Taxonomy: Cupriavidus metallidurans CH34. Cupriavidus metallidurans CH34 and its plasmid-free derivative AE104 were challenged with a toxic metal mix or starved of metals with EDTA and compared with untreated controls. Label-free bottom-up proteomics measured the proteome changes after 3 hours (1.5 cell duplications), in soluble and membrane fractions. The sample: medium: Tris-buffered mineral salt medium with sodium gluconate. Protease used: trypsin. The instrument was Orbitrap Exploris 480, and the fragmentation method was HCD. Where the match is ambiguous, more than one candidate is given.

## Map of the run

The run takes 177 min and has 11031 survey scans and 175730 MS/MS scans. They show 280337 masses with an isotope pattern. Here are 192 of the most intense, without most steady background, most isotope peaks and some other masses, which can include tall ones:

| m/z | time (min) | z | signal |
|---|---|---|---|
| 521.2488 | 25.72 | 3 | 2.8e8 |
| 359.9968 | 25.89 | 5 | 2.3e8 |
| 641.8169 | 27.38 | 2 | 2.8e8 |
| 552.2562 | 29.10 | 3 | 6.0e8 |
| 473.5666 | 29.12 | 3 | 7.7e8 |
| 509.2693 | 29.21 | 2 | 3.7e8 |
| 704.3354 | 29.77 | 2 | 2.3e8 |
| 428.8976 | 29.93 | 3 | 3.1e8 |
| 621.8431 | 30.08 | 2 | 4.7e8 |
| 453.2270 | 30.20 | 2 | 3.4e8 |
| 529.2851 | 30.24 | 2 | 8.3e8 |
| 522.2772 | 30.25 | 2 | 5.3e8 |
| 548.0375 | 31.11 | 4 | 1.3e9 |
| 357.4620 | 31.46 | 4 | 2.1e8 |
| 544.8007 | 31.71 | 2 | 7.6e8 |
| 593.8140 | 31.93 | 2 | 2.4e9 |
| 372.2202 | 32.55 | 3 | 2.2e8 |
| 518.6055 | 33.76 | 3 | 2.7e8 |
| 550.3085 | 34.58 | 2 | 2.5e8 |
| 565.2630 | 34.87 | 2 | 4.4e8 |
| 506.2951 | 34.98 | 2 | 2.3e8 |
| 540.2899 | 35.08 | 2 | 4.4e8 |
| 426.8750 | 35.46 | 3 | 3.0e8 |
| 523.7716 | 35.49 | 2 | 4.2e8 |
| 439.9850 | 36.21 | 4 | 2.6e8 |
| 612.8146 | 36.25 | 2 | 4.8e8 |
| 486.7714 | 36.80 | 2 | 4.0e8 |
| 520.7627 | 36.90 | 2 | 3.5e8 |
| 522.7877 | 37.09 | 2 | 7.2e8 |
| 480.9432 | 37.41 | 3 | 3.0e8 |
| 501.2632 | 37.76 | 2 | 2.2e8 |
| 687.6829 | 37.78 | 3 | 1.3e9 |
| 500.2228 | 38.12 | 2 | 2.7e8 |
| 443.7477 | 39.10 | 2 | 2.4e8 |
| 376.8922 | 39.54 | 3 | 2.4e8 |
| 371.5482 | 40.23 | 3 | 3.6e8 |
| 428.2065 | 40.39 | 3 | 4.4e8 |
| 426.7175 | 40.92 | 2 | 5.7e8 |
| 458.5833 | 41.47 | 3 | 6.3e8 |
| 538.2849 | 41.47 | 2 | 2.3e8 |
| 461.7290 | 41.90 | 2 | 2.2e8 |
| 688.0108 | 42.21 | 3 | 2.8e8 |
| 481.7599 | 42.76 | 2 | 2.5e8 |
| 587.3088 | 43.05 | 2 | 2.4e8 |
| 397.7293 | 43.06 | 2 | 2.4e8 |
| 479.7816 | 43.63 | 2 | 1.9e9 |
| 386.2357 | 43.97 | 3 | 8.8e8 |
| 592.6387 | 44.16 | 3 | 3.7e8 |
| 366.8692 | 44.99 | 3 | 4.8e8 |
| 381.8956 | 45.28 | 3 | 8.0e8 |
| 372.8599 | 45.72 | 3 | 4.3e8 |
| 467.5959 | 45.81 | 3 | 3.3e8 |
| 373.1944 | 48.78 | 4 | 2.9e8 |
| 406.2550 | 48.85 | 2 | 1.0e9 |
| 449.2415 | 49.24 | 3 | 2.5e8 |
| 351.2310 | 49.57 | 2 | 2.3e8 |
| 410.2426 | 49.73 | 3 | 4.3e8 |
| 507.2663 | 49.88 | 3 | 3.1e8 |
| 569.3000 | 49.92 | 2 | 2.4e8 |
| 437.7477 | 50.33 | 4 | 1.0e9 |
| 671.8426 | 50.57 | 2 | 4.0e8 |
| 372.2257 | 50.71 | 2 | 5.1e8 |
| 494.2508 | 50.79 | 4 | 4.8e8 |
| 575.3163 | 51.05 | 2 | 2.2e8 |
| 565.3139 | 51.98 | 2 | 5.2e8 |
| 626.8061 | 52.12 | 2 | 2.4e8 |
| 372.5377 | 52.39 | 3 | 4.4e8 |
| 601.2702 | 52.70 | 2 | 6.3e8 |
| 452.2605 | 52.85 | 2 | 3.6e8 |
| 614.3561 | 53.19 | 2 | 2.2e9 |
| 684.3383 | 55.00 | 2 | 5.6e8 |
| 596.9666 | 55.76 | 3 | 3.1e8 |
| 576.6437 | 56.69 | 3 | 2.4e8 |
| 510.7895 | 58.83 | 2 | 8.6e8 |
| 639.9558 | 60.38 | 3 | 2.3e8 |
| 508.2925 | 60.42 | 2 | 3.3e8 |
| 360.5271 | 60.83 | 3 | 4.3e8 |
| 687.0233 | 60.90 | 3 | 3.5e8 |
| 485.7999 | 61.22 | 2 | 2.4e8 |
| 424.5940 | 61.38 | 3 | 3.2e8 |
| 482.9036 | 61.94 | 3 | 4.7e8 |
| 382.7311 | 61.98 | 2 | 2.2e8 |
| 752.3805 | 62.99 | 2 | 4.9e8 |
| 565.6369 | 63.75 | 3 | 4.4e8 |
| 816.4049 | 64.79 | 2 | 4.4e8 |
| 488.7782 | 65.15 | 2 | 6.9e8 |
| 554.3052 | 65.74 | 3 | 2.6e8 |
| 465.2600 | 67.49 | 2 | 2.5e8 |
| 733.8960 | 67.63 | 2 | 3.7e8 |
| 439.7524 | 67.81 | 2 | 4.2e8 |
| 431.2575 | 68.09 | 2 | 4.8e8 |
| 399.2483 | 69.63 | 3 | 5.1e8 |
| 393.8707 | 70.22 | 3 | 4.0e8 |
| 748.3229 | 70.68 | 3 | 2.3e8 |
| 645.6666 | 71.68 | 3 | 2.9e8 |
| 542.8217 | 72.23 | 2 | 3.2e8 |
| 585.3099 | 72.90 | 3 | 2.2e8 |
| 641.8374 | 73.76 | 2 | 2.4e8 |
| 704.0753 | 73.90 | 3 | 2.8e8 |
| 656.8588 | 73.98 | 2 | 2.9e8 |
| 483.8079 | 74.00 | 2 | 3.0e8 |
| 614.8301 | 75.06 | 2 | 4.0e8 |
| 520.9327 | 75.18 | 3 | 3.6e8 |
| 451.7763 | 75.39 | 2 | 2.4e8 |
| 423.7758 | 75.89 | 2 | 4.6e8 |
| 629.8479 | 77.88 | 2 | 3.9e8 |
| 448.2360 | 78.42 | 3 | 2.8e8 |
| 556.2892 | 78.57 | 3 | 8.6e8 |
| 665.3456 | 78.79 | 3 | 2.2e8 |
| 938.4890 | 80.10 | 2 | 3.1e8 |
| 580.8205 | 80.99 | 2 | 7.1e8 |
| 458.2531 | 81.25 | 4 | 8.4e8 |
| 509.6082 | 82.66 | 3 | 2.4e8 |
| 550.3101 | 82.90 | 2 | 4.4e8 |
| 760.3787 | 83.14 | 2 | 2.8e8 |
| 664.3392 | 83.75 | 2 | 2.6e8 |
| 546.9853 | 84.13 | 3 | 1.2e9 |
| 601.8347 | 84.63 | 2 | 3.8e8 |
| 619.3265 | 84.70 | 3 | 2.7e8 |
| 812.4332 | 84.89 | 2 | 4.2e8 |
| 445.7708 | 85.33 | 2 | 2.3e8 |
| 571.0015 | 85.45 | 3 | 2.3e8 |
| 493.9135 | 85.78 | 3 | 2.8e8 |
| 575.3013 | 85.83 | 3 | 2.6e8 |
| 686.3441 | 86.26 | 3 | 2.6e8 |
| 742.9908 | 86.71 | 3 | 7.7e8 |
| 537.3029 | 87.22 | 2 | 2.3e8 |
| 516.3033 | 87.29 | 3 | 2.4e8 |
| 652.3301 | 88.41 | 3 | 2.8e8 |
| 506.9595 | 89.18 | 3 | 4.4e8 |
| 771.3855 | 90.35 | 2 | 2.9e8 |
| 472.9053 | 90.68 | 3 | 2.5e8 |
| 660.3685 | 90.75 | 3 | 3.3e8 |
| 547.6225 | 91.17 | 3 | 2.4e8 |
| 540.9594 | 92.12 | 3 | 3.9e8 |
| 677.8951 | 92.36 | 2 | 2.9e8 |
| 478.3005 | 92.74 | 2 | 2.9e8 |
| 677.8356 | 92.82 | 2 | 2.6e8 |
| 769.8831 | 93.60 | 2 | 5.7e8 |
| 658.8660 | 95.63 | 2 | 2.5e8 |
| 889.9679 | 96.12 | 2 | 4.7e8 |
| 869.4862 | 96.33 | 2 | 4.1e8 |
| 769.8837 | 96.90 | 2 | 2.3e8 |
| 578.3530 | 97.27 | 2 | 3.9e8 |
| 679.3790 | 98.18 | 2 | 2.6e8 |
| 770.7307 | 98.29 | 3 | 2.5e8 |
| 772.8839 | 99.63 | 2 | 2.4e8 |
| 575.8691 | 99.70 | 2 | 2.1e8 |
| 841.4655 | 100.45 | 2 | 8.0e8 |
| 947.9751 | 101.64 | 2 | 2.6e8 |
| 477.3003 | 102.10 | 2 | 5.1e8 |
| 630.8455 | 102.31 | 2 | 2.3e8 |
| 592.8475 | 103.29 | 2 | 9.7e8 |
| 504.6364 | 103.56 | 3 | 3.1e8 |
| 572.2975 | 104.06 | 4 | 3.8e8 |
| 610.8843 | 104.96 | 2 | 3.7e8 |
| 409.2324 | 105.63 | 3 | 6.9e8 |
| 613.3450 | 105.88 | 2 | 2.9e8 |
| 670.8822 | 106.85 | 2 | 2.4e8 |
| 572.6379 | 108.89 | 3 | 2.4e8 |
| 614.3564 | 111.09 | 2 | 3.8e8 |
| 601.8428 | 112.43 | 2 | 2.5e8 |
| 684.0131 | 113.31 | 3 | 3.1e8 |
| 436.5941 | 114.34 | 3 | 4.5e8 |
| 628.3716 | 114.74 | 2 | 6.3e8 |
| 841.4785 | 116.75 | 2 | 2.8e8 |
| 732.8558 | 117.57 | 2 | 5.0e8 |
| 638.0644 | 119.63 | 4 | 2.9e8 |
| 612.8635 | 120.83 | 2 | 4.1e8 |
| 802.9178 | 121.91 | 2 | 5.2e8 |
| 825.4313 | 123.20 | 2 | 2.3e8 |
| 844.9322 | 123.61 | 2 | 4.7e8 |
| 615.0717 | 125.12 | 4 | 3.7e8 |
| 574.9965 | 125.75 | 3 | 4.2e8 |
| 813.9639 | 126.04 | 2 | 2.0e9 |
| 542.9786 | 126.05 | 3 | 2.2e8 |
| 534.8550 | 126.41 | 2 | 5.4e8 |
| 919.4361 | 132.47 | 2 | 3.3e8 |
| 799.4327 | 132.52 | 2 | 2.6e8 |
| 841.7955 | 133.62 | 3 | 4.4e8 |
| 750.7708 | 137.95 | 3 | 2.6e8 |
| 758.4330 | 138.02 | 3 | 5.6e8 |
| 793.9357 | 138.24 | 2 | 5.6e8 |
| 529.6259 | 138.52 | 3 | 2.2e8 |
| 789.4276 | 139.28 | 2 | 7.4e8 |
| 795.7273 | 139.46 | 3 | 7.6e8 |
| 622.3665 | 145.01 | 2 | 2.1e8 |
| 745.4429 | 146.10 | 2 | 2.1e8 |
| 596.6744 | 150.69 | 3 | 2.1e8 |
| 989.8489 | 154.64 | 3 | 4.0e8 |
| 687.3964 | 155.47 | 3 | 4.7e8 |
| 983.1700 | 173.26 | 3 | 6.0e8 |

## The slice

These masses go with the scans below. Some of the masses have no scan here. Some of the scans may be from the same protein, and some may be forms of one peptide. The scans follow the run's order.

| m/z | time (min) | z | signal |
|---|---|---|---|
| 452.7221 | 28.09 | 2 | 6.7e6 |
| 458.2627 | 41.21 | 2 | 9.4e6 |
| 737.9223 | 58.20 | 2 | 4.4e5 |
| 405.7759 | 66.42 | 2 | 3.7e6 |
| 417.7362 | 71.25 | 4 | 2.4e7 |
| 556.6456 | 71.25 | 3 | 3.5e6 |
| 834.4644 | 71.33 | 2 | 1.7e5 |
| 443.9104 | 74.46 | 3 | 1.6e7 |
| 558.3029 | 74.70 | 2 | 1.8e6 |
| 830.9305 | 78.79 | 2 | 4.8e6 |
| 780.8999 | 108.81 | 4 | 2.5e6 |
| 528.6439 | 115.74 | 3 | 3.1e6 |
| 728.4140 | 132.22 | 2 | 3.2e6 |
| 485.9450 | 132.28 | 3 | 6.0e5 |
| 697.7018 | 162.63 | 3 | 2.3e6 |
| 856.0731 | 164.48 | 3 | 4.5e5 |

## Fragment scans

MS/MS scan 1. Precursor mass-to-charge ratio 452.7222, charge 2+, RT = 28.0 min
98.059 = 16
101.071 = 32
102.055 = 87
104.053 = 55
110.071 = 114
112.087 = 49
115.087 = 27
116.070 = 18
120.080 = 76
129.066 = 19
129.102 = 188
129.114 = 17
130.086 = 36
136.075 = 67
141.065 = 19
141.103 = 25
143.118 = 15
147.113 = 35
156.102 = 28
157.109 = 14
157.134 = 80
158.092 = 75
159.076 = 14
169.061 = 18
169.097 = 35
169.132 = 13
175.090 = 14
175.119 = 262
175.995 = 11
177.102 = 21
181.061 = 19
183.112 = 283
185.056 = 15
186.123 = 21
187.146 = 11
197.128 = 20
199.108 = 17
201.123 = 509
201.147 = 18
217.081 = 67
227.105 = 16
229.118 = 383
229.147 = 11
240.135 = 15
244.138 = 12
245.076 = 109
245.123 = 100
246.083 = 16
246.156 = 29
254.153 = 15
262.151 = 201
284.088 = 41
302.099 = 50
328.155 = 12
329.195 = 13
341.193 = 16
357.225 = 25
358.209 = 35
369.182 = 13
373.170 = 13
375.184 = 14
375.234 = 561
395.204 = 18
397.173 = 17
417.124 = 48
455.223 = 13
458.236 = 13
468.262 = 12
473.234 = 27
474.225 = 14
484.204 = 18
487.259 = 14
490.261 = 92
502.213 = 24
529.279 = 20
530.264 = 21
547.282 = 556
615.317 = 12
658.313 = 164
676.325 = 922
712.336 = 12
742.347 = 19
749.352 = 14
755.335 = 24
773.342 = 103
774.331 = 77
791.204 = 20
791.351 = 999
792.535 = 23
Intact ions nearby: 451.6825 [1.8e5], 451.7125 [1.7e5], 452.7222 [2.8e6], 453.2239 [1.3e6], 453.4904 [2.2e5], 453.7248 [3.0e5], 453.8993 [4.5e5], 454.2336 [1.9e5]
Sequences that fit:
#1 LDEGDLSR, 0.99
Ion assignments: 175.119 -> y1+, 262.151 -> y2+, 375.234 -> y3+, 490.261 -> y4+, 547.282 -> y5+, 676.325 -> y6+, 791.351 -> y7+, 229.118 -> b2+, 157.109 -> y1-H2O+, 158.092 -> y1-NH3+, 244.138 -> y2-H2O+, 245.123 -> y2-NH3+, 357.225 -> y3-H2O+, 358.209 -> y3-NH3+, 473.234 -> y4-NH3+, 658.313 -> y6-H2O+, 773.342 -> y7-H2O+, 774.331 -> y7-NH3+, 397.173 -> b4-H2O+, 201.123 -> a2+, 217.081 -> int. DE-CO, 245.076 -> int. DE, 284.088 -> int. DEG-H2O, 302.099 -> int. DEG, 373.170 -> int. GDLS, 417.124 -> int. DEGD, 102.055 -> E immonium, 112.087 -> R-NH3 immonium, 129.114 -> R immonium

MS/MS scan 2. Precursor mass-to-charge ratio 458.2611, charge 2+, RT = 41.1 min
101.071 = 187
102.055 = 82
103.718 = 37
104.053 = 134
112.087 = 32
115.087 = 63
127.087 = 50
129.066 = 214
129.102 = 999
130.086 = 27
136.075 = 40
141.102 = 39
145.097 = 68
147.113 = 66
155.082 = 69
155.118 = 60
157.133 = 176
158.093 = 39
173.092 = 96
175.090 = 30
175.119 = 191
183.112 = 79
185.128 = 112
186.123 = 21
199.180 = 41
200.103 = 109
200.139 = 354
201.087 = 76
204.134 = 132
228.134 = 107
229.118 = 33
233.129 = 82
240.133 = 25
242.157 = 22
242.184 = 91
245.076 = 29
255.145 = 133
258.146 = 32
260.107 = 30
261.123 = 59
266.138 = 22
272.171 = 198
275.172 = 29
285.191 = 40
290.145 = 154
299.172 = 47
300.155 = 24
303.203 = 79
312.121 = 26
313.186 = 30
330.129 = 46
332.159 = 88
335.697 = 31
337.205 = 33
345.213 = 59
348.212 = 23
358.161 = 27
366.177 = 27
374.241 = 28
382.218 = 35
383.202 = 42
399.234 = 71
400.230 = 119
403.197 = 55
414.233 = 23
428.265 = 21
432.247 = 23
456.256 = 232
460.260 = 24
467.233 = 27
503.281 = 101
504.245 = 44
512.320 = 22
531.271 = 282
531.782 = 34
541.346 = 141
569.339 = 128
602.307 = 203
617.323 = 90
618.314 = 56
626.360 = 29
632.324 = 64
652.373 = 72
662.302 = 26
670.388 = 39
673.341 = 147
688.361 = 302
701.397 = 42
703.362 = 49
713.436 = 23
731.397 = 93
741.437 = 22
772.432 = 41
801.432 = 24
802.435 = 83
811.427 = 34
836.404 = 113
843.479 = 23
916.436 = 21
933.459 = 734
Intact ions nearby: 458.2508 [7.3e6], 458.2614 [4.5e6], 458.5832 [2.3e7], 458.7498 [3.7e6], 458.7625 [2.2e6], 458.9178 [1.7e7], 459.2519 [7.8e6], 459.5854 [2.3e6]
Sequences that fit:
#1 LALDEVQK, 0.90
Ion assignments: 147.113 -> y1+, 275.172 -> y2+, 374.241 -> y3+, 503.281 -> y4+, 618.314 -> y5+, 731.397 -> y6+, 802.435 -> y7+, 185.128 -> b2+, 129.102 -> y1-H2O+, 130.086 -> y1-NH3+, 258.146 -> y2-NH3+, 157.133 -> a2+, 101.071 -> Q immonium, 102.055 -> E immonium
Looks chimeric with: AGALKPYAAMQPR (3+, m/z 458.58): 129.066 -> b2+, 175.119 -> y1+, 200.103 -> b3+, 272.171 -> y2+, 313.186 -> b4+, 400.230 -> y3+, 531.271 -> y4+, 602.307 -> y5+, 701.397 -> b7+, 843.479 -> b9+, 933.459 -> y8+

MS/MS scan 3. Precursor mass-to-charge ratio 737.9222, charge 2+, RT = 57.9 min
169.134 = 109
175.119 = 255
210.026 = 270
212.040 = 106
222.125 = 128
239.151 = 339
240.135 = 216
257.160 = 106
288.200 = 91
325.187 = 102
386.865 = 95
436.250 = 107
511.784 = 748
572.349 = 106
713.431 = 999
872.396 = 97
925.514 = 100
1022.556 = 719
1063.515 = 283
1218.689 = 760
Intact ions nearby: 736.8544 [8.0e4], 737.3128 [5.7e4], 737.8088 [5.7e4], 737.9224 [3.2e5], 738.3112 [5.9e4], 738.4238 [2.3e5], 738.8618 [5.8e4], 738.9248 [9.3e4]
Sequences that fit:
#1 KQPVPPDPQLSLR, 0.99
Ion assignments: 175.119 -> y1+, 288.200 -> y2+, 713.431 -> y6+, 925.514 -> y8+, 1022.556 -> y9+, 511.784 -> y9++, 1218.689 -> y11+, 257.160 -> b2+, 239.151 -> b2-H2O+, 240.135 -> b2-NH3+, 436.250 -> b4-NH3+, 325.187 -> int. QPV

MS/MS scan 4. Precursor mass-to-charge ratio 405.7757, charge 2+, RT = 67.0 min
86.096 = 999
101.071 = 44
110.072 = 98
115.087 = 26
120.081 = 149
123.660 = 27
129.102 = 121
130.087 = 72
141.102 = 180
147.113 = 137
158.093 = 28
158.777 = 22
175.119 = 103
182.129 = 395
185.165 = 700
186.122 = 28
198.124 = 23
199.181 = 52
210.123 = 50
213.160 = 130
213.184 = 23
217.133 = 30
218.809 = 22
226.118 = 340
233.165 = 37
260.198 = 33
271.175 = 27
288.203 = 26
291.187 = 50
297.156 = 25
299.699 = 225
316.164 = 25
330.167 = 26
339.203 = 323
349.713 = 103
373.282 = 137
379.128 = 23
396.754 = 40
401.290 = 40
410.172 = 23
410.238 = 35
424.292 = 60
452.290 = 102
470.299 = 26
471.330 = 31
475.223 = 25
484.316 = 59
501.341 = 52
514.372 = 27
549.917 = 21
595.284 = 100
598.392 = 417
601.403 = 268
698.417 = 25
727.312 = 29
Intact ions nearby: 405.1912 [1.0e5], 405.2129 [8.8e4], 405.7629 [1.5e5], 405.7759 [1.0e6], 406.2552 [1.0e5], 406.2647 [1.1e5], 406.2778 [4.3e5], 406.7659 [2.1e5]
Sequences that fit:
#1 LVPQLLK, 0.98
Ion assignments: 147.113 -> y1+, 260.198 -> y2+, 373.282 -> y3+, 501.341 -> y4+, 598.392 -> y5+, 299.699 -> y5++, 213.160 -> b2+, 129.102 -> y1-H2O+, 130.087 -> y1-NH3+, 484.316 -> y4-NH3+, 291.187 -> y5-NH3++, 185.165 -> a2+, 198.124 -> int. PQ-CO, 226.118 -> int. PQ, 339.203 -> int. PQL, 452.290 -> int. PQLL, 86.096 -> L/I immonium, 101.071 -> Q immonium

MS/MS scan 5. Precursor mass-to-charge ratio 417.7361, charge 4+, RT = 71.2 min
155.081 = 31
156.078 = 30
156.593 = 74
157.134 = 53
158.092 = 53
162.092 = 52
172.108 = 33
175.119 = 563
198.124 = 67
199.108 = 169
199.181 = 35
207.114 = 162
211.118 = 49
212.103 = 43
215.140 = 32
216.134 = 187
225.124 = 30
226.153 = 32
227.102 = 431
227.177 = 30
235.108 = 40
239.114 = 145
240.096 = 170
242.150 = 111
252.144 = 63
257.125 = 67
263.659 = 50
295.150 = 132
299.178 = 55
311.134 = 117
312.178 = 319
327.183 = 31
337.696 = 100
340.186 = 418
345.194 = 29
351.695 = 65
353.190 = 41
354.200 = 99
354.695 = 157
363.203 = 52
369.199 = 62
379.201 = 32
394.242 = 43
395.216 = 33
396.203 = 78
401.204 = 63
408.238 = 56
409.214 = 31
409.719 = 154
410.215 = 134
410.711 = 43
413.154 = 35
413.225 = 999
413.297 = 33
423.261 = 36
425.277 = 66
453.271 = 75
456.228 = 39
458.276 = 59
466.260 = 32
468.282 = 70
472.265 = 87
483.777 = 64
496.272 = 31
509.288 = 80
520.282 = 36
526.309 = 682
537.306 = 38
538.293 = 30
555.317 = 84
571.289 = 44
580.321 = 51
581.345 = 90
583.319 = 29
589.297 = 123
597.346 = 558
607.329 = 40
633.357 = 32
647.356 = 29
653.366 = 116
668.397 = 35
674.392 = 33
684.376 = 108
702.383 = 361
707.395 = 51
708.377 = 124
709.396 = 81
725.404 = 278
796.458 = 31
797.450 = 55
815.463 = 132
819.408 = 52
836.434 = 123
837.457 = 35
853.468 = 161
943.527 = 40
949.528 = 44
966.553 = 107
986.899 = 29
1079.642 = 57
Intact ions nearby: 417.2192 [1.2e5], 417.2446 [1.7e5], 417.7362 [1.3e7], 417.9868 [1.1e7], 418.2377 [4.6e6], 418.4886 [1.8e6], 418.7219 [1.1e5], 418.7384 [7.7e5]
Sequences that fit:
#1 FSKPELLQQALTHR, 0.99
Ion assignments: 175.119 -> y1+, 312.178 -> y2+, 156.593 -> y2++, 413.225 -> y3+, 207.114 -> y3++, 526.309 -> y4+, 263.659 -> y4++, 597.346 -> y5+, 299.178 -> y5++, 725.404 -> y6+, 853.468 -> y7+, 966.553 -> y8+, 483.777 -> y8++, 653.366 -> y11++, 235.108 -> b2+, 363.203 -> b3+, 589.297 -> b5+, 295.150 -> b5++, 702.383 -> b6+, 351.695 -> b6++, 815.463 -> b7+, 408.238 -> b7++, 943.527 -> b8+, 472.265 -> b8++, 158.092 -> y1-NH3+, 395.216 -> y3-H2O+, 396.203 -> y3-NH3+, 509.288 -> y4-NH3+, 580.321 -> y5-NH3+, 707.395 -> y6-H2O+, 708.377 -> y6-NH3+, 354.200 -> y6-H2O++, 354.695 -> y6-NH3++, 836.434 -> y7-NH3+, 949.528 -> y8-NH3+, 345.194 -> b3-H2O+, 571.289 -> b5-H2O+, 684.376 -> b6-H2O+, 797.450 -> b7-H2O+, 674.392 -> a6+, 198.124 -> int. SK-H2O, 199.108 -> int. PE-CO, 199.181 -> int. LL-CO, 211.118 -> int. TH-CO, 215.140 -> int. LT, 216.134 -> int. SK, 226.153 -> int. KP, 227.102 -> int. PE, 227.177 -> int. LL, 239.114 -> int. TH, 242.150 -> int. LQ, 257.125 -> int. QQ, 340.186 -> int. PEL, 453.271 -> int. PELL, 468.282 -> int. KPEL

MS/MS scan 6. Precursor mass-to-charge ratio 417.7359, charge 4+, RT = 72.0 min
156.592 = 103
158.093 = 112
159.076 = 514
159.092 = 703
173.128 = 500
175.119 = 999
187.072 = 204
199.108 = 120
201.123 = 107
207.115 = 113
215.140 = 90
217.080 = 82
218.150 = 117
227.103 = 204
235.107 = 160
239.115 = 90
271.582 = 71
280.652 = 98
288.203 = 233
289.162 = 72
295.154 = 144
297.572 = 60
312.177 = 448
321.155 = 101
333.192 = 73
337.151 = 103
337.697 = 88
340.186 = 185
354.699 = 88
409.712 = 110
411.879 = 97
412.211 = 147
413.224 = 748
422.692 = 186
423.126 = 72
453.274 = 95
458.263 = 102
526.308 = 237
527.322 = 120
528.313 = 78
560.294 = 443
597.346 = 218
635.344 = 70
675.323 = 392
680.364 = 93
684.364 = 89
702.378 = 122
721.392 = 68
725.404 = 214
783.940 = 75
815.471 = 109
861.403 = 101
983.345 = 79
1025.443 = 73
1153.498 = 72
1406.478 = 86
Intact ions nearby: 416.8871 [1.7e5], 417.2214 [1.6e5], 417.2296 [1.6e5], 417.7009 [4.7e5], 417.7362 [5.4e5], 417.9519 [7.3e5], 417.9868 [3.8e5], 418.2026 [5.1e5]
The same precursor as scan 5. Recurring here: that scan's y1+, y2+, y2++, y3+, y3++, y4+, y5+ and y6+.
Sequences that fit:
#1 FSKPELLQQALTHR, 0.99
Ion assignments: 175.119 -> y1+, 312.177 -> y2+, 156.592 -> y2++, 413.224 -> y3+, 207.115 -> y3++, 526.308 -> y4+, 597.346 -> y5+, 725.404 -> y6+, 235.107 -> b2+, 295.154 -> b5++, 702.378 -> b6+, 815.471 -> b7+, 158.093 -> y1-NH3+, 684.364 -> b6-H2O+, 340.186 -> int. PEL

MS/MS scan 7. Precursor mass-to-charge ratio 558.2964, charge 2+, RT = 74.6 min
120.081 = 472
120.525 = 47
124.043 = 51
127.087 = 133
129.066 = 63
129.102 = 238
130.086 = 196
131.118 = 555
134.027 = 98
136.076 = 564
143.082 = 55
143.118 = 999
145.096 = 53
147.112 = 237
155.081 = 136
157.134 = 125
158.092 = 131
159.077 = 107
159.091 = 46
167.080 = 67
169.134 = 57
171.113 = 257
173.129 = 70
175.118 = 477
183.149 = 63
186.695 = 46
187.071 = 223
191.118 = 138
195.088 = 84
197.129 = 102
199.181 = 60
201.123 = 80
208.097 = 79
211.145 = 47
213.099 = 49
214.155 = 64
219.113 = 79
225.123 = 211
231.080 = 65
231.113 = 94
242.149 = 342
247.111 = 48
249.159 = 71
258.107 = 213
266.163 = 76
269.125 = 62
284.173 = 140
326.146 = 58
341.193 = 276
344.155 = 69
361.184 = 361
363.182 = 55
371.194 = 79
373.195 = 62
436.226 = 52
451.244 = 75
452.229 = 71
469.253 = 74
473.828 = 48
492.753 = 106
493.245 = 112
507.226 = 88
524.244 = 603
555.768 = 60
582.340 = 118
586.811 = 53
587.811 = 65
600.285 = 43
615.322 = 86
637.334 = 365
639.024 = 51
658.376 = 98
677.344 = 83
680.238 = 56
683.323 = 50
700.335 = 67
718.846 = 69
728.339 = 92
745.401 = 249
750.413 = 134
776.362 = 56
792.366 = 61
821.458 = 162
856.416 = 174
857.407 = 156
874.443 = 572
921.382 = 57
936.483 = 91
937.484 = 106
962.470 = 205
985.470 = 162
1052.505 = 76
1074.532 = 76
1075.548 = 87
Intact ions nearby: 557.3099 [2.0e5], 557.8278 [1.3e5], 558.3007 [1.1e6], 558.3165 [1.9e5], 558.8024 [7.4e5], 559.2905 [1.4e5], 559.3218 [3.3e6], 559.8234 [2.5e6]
Sequences that fit:
#1 LQEYLQGHK, 0.99
Ion assignments: 147.112 -> y1+, 284.173 -> y2+, 341.193 -> y3+, 469.253 -> y4+, 582.340 -> y5+, 745.401 -> y6+, 874.443 -> y7+, 242.149 -> b2+, 371.194 -> b3+, 129.102 -> y1-H2O+, 130.086 -> y1-NH3+, 266.163 -> y2-H2O+, 451.244 -> y4-H2O+, 452.229 -> y4-NH3+, 857.407 -> y7-NH3+, 985.470 -> y8-NH3+, 492.753 -> y8-H2O++, 493.245 -> y8-NH3++, 225.123 -> b2-NH3+, 214.155 -> a2+, 136.076 -> Y immonium

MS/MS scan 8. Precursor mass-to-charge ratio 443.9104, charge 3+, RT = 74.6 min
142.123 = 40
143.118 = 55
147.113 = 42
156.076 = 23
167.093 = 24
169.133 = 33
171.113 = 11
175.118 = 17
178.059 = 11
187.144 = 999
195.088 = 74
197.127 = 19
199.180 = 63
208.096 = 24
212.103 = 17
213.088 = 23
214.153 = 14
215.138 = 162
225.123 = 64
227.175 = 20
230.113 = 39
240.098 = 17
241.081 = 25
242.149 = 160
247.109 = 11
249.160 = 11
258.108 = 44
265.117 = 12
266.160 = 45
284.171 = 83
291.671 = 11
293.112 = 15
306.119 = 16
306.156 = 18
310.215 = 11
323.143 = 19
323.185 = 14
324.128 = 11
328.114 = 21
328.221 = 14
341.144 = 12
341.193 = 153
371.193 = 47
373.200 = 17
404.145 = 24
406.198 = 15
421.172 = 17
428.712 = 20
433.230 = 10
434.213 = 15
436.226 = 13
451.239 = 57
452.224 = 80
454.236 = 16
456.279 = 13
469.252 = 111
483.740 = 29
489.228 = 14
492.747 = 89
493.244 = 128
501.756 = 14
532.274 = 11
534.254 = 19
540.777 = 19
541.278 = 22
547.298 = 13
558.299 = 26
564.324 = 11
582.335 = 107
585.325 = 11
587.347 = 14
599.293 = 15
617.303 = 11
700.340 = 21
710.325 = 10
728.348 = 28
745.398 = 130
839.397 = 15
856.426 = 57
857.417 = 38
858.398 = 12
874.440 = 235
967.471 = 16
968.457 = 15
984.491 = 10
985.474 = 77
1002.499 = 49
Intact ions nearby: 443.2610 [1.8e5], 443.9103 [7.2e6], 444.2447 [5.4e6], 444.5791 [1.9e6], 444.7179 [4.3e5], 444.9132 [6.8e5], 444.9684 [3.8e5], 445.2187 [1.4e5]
Against scan 7, the neutral mass is about 214.13 Da heavier. Recurring here: that scan's y1+, y2+, y3+, y4+, y5+, y6+ and y7+. Shifted by that mass: scan 7's b2+ to 456.279 (b4+ here), b3+ to 585.325 (b5+ here).
Sequences that fit:
#1 TLLQEYLQGHK, 0.99
Ion assignments: 147.113 -> y1+, 284.171 -> y2+, 341.193 -> y3+, 469.252 -> y4+, 582.335 -> y5+, 291.671 -> y5++, 745.398 -> y6+, 373.200 -> y6++, 874.440 -> y7+, 1002.499 -> y8+, 501.756 -> y8++, 558.299 -> y9++, 215.138 -> b2+, 328.221 -> b3+, 456.279 -> b4+, 585.325 -> b5+, 266.160 -> y2-H2O+, 323.185 -> y3-H2O+, 451.239 -> y4-H2O+, 452.224 -> y4-NH3+, 856.426 -> y7-H2O+, 857.417 -> y7-NH3+, 984.491 -> y8-H2O+, 985.474 -> y8-NH3+, 492.747 -> y8-H2O++, 493.244 -> y8-NH3++, 197.127 -> b2-H2O+, 310.215 -> b3-H2O+, 187.144 -> a2+, 167.093 -> int. GH-CO, 195.088 -> int. GH, 199.180 -> int. LL-CO, 214.153 -> int. LQ-CO, 227.175 -> int. LL, 230.113 -> int. QE-CO, 240.098 -> int. QE-H2O, 242.149 -> int. LQ, 258.108 -> int. QE, 265.117 -> int. EY-CO, 293.112 -> int. EY, 323.143 -> int. QGH, 371.193 -> int. LQE, 406.198 -> int. EYL, 421.172 -> int. QEY, 534.254 -> int. LQEY

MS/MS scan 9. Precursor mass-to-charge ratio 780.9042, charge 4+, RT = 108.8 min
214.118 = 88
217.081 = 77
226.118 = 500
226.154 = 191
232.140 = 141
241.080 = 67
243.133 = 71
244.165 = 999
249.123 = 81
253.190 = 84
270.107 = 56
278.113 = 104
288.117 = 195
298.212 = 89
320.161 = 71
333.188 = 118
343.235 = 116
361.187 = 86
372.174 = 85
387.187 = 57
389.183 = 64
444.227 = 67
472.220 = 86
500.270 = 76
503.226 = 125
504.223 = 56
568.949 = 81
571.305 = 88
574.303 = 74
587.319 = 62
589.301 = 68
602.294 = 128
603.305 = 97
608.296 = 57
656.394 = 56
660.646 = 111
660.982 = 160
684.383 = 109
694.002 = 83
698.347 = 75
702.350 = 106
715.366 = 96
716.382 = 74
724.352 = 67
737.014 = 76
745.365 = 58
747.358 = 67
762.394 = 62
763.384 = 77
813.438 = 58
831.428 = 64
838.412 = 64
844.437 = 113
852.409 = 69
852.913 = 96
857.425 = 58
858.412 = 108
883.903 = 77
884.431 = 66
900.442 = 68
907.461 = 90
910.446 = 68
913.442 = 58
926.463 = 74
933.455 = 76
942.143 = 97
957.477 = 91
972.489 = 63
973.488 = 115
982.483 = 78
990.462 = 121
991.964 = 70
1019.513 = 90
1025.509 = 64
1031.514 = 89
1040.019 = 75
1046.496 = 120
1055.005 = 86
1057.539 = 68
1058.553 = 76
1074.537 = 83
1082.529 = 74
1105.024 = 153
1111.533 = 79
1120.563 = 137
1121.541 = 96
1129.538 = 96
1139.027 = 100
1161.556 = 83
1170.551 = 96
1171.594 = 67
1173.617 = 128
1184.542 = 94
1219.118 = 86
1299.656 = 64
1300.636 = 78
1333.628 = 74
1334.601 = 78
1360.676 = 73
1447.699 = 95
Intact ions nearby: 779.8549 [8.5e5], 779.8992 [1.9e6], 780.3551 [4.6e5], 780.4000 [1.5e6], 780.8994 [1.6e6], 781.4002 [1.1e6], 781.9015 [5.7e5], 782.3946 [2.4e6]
Sequences that fit:
#1 IALPQYNVIATHGAAHSQQFEVEC[Carbamidomethyl]IVPK, 0.90
Ion assignments: 244.165 -> y2+, 343.235 -> y3+, 973.488 -> y8+, 1120.563 -> y9+, 900.442 -> y16++, 1019.513 -> y18++, 1055.005 -> y19++, 1111.533 -> y20++, 1299.656 -> y23++, 298.212 -> b3+, 1074.537 -> b20++, 226.154 -> y2-H2O+, 1046.496 -> y19-NH3++, 716.382 -> b14-H2O++, 389.183 -> int. PQY, 503.226 -> int. PQYN, 602.294 -> int. PQYNV

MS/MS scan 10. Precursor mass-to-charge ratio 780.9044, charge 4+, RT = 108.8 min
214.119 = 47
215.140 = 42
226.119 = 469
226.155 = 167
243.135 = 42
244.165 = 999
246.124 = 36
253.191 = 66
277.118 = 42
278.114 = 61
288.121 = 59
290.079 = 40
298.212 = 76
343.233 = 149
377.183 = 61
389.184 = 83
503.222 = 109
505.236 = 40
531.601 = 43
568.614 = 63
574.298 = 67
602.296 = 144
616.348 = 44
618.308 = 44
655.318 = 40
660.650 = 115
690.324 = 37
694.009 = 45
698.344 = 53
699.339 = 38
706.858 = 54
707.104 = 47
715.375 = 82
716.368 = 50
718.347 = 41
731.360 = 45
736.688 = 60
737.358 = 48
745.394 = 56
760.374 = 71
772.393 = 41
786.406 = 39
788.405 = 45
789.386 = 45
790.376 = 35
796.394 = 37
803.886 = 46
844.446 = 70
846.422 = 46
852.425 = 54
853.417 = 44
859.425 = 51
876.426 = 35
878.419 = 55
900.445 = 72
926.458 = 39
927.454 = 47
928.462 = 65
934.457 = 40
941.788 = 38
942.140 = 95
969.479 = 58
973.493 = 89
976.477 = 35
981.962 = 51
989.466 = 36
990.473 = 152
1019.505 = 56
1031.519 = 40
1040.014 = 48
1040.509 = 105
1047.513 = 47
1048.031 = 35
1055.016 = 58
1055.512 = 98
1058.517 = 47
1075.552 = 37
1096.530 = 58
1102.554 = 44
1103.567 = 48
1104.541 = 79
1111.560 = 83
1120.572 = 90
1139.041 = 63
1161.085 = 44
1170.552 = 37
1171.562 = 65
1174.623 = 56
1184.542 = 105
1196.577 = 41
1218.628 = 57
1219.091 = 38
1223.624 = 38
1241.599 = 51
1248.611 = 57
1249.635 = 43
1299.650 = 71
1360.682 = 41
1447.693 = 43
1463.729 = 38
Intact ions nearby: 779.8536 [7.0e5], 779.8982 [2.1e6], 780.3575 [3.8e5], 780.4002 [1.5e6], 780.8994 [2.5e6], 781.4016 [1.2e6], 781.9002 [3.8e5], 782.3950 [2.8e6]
Same precursor as scan 9 and at about the same time. Shared peaks include scan 9's y2+, y3+, y8+, y9+, y16++, y18++, y19++ and y23++.
Sequences that fit:
#1 IALPQYNVIATHGAAHSQQFEVEC[Carbamidomethyl]IVPK, 0.99
Ion assignments: 244.165 -> y2+, 343.233 -> y3+, 616.348 -> y5+, 745.394 -> y6+, 844.446 -> y7+, 973.493 -> y8+, 1120.572 -> y9+, 1248.611 -> y10+, 1463.729 -> y12+, 900.445 -> y16++, 1019.505 -> y18++, 1055.016 -> y19++, 1111.560 -> y20++, 1161.085 -> y21++, 1299.650 -> y23++, 941.788 -> y25+++, 298.212 -> b3+, 226.155 -> y2-H2O+, 1102.554 -> y9-H2O+, 928.462 -> b18-NH3++, 377.183 -> int. YNV, 389.184 -> int. PQY, 503.222 -> int. PQYN, 505.236 -> int. QYNV, 602.296 -> int. PQYNV, 715.375 -> int. PQYNVI, 1055.512 -> y19++ iso1

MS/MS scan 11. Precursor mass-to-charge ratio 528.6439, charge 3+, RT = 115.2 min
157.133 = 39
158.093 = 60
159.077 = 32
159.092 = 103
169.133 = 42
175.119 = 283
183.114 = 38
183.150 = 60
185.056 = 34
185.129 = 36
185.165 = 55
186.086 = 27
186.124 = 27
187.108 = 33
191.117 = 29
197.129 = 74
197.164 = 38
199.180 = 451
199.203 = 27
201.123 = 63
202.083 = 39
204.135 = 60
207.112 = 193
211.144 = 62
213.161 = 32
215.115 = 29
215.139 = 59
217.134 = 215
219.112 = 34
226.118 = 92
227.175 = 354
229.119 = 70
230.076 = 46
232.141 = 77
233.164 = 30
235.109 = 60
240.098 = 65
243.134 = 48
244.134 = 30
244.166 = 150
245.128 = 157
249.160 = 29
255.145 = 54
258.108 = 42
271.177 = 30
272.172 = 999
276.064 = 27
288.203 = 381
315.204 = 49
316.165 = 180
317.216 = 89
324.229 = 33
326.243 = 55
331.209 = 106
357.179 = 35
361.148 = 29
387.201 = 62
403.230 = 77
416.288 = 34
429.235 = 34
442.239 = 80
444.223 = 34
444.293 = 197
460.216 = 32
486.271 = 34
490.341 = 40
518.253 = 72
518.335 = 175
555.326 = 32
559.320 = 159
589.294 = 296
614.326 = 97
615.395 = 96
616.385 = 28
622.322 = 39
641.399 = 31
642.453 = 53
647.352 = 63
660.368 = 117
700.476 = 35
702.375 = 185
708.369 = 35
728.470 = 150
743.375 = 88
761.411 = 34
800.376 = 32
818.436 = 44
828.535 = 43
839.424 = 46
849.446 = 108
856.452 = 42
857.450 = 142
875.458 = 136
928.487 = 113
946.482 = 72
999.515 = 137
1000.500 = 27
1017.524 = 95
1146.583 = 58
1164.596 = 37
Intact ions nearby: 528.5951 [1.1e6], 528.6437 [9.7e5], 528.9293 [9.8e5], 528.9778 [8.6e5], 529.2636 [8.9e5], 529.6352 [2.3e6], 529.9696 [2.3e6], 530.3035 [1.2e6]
Sequences that fit:
#1 KLYIPILEQVDPR, 0.99
Ion assignments: 175.119 -> y1+, 272.172 -> y2+, 387.201 -> y3+, 486.271 -> y4+, 614.326 -> y5+, 743.375 -> y6+, 856.452 -> y7+, 518.335 -> b4+, 615.395 -> b5+, 728.470 -> b6+, 158.093 -> y1-NH3+, 255.145 -> y2-NH3+, 839.424 -> y7-NH3+, 490.341 -> a4+, 700.476 -> a6+, 324.229 -> int. IPI, 357.179 -> int. EQV
Looks chimeric with: AYGSVEQFLADDLR (3+, m/z 528.60): 235.109 -> b2+, 288.203 -> y2+, 403.230 -> y3+, 589.294 -> y5+, 702.375 -> y6+, 849.446 -> y7+

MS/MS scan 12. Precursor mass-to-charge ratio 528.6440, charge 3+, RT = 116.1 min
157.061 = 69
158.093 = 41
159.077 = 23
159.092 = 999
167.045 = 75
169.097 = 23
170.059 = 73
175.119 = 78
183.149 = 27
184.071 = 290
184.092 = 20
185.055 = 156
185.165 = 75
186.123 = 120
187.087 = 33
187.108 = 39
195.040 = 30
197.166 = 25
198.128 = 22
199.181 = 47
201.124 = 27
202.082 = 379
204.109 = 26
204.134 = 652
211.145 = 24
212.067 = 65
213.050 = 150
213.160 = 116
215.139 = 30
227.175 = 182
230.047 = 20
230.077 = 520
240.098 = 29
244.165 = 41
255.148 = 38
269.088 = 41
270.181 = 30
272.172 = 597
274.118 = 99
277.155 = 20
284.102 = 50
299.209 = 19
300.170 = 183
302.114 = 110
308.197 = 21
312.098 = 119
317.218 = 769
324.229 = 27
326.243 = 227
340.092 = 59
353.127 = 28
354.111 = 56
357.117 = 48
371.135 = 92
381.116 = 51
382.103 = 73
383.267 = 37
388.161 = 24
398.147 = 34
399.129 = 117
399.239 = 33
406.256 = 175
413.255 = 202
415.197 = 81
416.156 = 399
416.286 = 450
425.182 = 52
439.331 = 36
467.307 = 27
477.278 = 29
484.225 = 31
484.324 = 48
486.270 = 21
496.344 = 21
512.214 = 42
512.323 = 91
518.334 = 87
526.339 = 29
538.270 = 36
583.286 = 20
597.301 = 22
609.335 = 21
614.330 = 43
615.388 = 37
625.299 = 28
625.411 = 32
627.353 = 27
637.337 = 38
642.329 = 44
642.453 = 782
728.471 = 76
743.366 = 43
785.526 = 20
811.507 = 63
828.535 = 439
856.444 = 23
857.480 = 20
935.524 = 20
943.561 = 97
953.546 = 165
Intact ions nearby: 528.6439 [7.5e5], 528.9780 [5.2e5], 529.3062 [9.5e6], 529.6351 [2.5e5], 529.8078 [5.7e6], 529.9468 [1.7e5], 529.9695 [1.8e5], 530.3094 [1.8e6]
Same precursor as scan 11. Shared peaks include that scan's b5+, b6+, y1+, y2+, y4+, y5+, y6+ and y7+.
Sequences that fit:
#1 KLYIPILEQVDPR, 0.90
Ion assignments: 175.119 -> y1+, 272.172 -> y2+, 486.270 -> y4+, 614.330 -> y5+, 743.366 -> y6+, 856.444 -> y7+, 518.334 -> b4+, 615.388 -> b5+, 308.197 -> b5++, 728.471 -> b6+, 158.093 -> y1-NH3+, 255.148 -> y2-NH3+, 597.301 -> y5-NH3+
Looks chimeric with: NDWLLVLGK (2+, m/z 529.31): 204.134 -> y2+, 230.077 -> b2+, 317.218 -> y3+, 416.156 -> b3+, 416.286 -> y4+, 642.329 -> b5+, 642.453 -> y6+, 828.535 -> y7+, 943.561 -> y8+

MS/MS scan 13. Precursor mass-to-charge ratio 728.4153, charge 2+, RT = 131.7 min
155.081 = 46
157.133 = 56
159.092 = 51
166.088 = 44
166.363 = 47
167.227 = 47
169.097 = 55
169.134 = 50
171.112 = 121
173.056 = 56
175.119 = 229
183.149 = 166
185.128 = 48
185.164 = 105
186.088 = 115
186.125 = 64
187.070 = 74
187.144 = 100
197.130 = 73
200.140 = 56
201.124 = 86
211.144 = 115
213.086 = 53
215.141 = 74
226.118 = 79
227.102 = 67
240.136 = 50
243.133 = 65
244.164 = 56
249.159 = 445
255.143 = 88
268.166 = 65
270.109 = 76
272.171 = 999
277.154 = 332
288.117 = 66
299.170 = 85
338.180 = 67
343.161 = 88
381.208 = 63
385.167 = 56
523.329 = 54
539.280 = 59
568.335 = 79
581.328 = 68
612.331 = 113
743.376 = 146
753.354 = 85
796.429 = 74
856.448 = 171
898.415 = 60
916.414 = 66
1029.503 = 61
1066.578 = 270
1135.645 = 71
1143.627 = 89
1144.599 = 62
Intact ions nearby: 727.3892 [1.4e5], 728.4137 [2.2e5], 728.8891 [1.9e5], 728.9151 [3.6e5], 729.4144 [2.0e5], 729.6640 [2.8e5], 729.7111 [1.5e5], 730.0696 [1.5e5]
Relative to scan 11, this peptide measures about 128.09 Da lighter. Recurring here: scan 11's y1+, y2+, y6+ and y7+.
Sequences that fit:
#1 LYIPILEQVDPR, 0.99
Ion assignments: 175.119 -> y1+, 272.171 -> y2+, 743.376 -> y6+, 856.448 -> y7+, 1066.578 -> y9+, 277.154 -> b2+, 255.143 -> y2-NH3+, 581.328 -> y10-H2O++, 249.159 -> a2+, 183.149 -> int. IP-CO, 211.144 -> int. IP, 213.086 -> int. DP, 215.141 -> int. LE-CO, 243.133 -> int. LE, 343.161 -> int. QVD

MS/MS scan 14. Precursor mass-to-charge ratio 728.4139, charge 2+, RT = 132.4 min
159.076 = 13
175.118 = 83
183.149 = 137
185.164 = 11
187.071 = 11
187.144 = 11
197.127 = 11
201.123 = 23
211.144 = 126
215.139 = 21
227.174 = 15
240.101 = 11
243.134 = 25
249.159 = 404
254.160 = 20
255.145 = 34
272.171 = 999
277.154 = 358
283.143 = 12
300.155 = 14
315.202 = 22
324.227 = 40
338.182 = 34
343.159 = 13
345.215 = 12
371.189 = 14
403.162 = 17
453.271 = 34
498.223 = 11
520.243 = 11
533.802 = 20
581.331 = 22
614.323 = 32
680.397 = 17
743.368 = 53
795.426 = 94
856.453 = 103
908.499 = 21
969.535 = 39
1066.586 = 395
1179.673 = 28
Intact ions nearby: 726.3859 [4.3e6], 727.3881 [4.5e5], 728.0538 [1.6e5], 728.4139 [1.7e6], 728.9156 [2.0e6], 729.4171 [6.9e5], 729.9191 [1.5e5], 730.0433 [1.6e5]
Same precursor as scan 13. Recurring here: that scan's b2+, y1+, y2+, y6+, y7+ and y9+.
Sequences that fit:
#1 LYIPILEQVDPR, 0.99
Ion assignments: 175.118 -> y1+, 272.171 -> y2+, 614.323 -> y5+, 743.368 -> y6+, 856.453 -> y7+, 969.535 -> y8+, 1066.586 -> y9+, 533.802 -> y9++, 1179.673 -> y10+, 277.154 -> b2+, 254.160 -> y2-H2O+, 255.145 -> y2-NH3+, 581.331 -> y10-H2O++, 249.159 -> a2+, 183.149 -> int. IP-CO, 211.144 -> int. IP, 215.139 -> int. LE-CO, 227.174 -> int. IL, 243.134 -> int. LE, 324.227 -> int. IPI, 343.159 -> int. QVD, 453.271 -> int. PILE, 680.397 -> int. PILEQV

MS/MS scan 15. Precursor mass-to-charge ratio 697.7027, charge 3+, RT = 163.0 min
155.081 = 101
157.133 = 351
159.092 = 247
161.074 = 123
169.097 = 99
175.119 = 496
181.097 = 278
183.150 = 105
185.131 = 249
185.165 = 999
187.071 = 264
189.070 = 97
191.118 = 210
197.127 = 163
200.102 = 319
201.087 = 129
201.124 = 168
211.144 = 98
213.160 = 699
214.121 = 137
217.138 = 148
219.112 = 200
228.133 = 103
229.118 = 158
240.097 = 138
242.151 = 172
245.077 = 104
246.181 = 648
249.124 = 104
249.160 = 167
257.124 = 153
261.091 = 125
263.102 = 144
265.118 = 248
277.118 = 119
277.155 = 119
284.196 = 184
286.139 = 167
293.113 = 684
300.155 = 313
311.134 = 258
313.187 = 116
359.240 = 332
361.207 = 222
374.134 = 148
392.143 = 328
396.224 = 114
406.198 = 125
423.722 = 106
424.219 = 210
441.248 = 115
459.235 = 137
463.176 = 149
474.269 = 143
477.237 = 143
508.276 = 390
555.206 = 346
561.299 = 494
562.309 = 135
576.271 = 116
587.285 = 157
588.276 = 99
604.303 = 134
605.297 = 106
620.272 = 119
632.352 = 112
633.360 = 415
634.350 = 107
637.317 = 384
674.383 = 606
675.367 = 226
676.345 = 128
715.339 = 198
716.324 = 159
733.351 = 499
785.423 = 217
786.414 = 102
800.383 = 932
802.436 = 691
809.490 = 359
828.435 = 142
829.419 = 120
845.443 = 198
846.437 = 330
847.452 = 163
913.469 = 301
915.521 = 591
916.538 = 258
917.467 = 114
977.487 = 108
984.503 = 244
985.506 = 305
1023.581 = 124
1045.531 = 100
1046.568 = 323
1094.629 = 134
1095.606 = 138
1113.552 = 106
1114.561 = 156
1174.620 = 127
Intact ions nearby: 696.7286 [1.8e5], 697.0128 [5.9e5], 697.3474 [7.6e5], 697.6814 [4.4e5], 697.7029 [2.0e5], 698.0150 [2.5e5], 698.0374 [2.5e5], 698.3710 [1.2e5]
Sequences that fit:
#1 QQALYEIAQMLQLSDALR, 0.99
Ion assignments: 175.119 -> y1+, 359.240 -> y3+, 474.269 -> y4+, 561.299 -> y5+, 674.383 -> y6+, 802.436 -> y7+, 915.521 -> y8+, 1046.568 -> y9+, 1174.620 -> y10+, 257.124 -> b2+, 441.248 -> b4+, 604.303 -> b5+, 733.351 -> b6+, 846.437 -> b7+, 917.467 -> b8+, 1045.531 -> b9+, 785.423 -> y7-NH3+, 240.097 -> b2-NH3+, 311.134 -> b3-NH3+, 424.219 -> b4-NH3+, 587.285 -> b5-NH3+, 715.339 -> b6-H2O+, 716.324 -> b6-NH3+, 828.435 -> b7-H2O+, 829.419 -> b7-NH3+, 300.155 -> int. DAL, 313.187 -> int. QAL, 406.198 -> int. LYE, 477.237 -> int. ALYE

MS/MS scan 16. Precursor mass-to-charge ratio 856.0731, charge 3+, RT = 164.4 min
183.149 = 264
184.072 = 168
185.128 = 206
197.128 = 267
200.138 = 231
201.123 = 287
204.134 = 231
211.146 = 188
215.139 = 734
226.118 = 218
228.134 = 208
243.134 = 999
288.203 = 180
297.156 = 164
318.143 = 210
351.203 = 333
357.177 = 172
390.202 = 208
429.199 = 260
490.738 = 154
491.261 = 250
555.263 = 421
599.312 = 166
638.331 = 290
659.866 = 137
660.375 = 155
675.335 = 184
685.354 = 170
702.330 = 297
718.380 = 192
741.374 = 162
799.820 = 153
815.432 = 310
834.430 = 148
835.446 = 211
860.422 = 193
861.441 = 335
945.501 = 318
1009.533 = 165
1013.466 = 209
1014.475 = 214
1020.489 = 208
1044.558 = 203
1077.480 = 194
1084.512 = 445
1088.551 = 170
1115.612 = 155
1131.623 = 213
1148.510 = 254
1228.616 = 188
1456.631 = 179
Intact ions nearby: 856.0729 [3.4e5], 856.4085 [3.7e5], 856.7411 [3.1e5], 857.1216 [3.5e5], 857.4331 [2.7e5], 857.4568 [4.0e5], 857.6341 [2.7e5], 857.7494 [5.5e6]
Sequences that fit:
#1 LEFLGDSVLNC[Carbamidomethyl]AVADM[Oxidation]LFGM[Oxidation]FGK, 0.99
Ion assignments: 204.134 -> y2+, 351.203 -> y3+, 555.263 -> y5+, 702.330 -> y6+, 1077.480 -> y9+, 1148.510 -> y10+, 243.134 -> b2+, 390.202 -> b3+, 675.335 -> b6+, 861.441 -> b8+, 491.261 -> y5-CH4SO+, 638.331 -> y6-CH4SO+, 1084.512 -> y10-CH4SO+, 215.139 -> a2+, 357.177 -> int. AVAD

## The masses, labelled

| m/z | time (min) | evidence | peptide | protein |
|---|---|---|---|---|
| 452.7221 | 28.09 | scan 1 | LDEGDLSR | rnc |
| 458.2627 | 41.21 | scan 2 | LALDEVQK | rnc |
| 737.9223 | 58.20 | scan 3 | KQPVPPDPQLSLR | rnc |
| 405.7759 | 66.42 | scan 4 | LVPQLLK | rnc |
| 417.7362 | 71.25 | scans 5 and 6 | FSKPELLQQALTHR | rnc |
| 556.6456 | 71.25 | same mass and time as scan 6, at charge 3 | FSKPELLQQALTHR | rnc |
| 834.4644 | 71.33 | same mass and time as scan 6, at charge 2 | FSKPELLQQALTHR | rnc |
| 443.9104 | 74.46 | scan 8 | TLLQEYLQGHK | rnc |
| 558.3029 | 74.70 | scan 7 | LQEYLQGHK | rnc |
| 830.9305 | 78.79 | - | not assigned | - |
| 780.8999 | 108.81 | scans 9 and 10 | IALPQYNVIATHGAAHSQQFEVEC[Carbamidomethyl]IVPK | rnc |
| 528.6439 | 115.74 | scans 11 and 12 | KLYIPILEQVDPR | rnc |
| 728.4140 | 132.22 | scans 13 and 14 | LYIPILEQVDPR | rnc |
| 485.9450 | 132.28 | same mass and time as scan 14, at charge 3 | LYIPILEQVDPR | rnc |
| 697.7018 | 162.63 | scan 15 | QQALYEIAQMLQLSDALR | rnc |
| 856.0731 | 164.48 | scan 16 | LEFLGDSVLNC[Carbamidomethyl]AVADM[Oxidation]LFGM[Oxidation]FGK | rnc |

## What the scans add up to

- Scans 1, 2, 3, 4, 5, 6, 7, 8, 9, 10, 11, 12, 13, 14, 15 and 16: 12 peptides of Ribonuclease 3 (rnc, Q1LKN1). These scans cover residues 14-27, 37-67, 75-92, 135-147, 155-193, 215-229 and 241-253 of its 256 residues.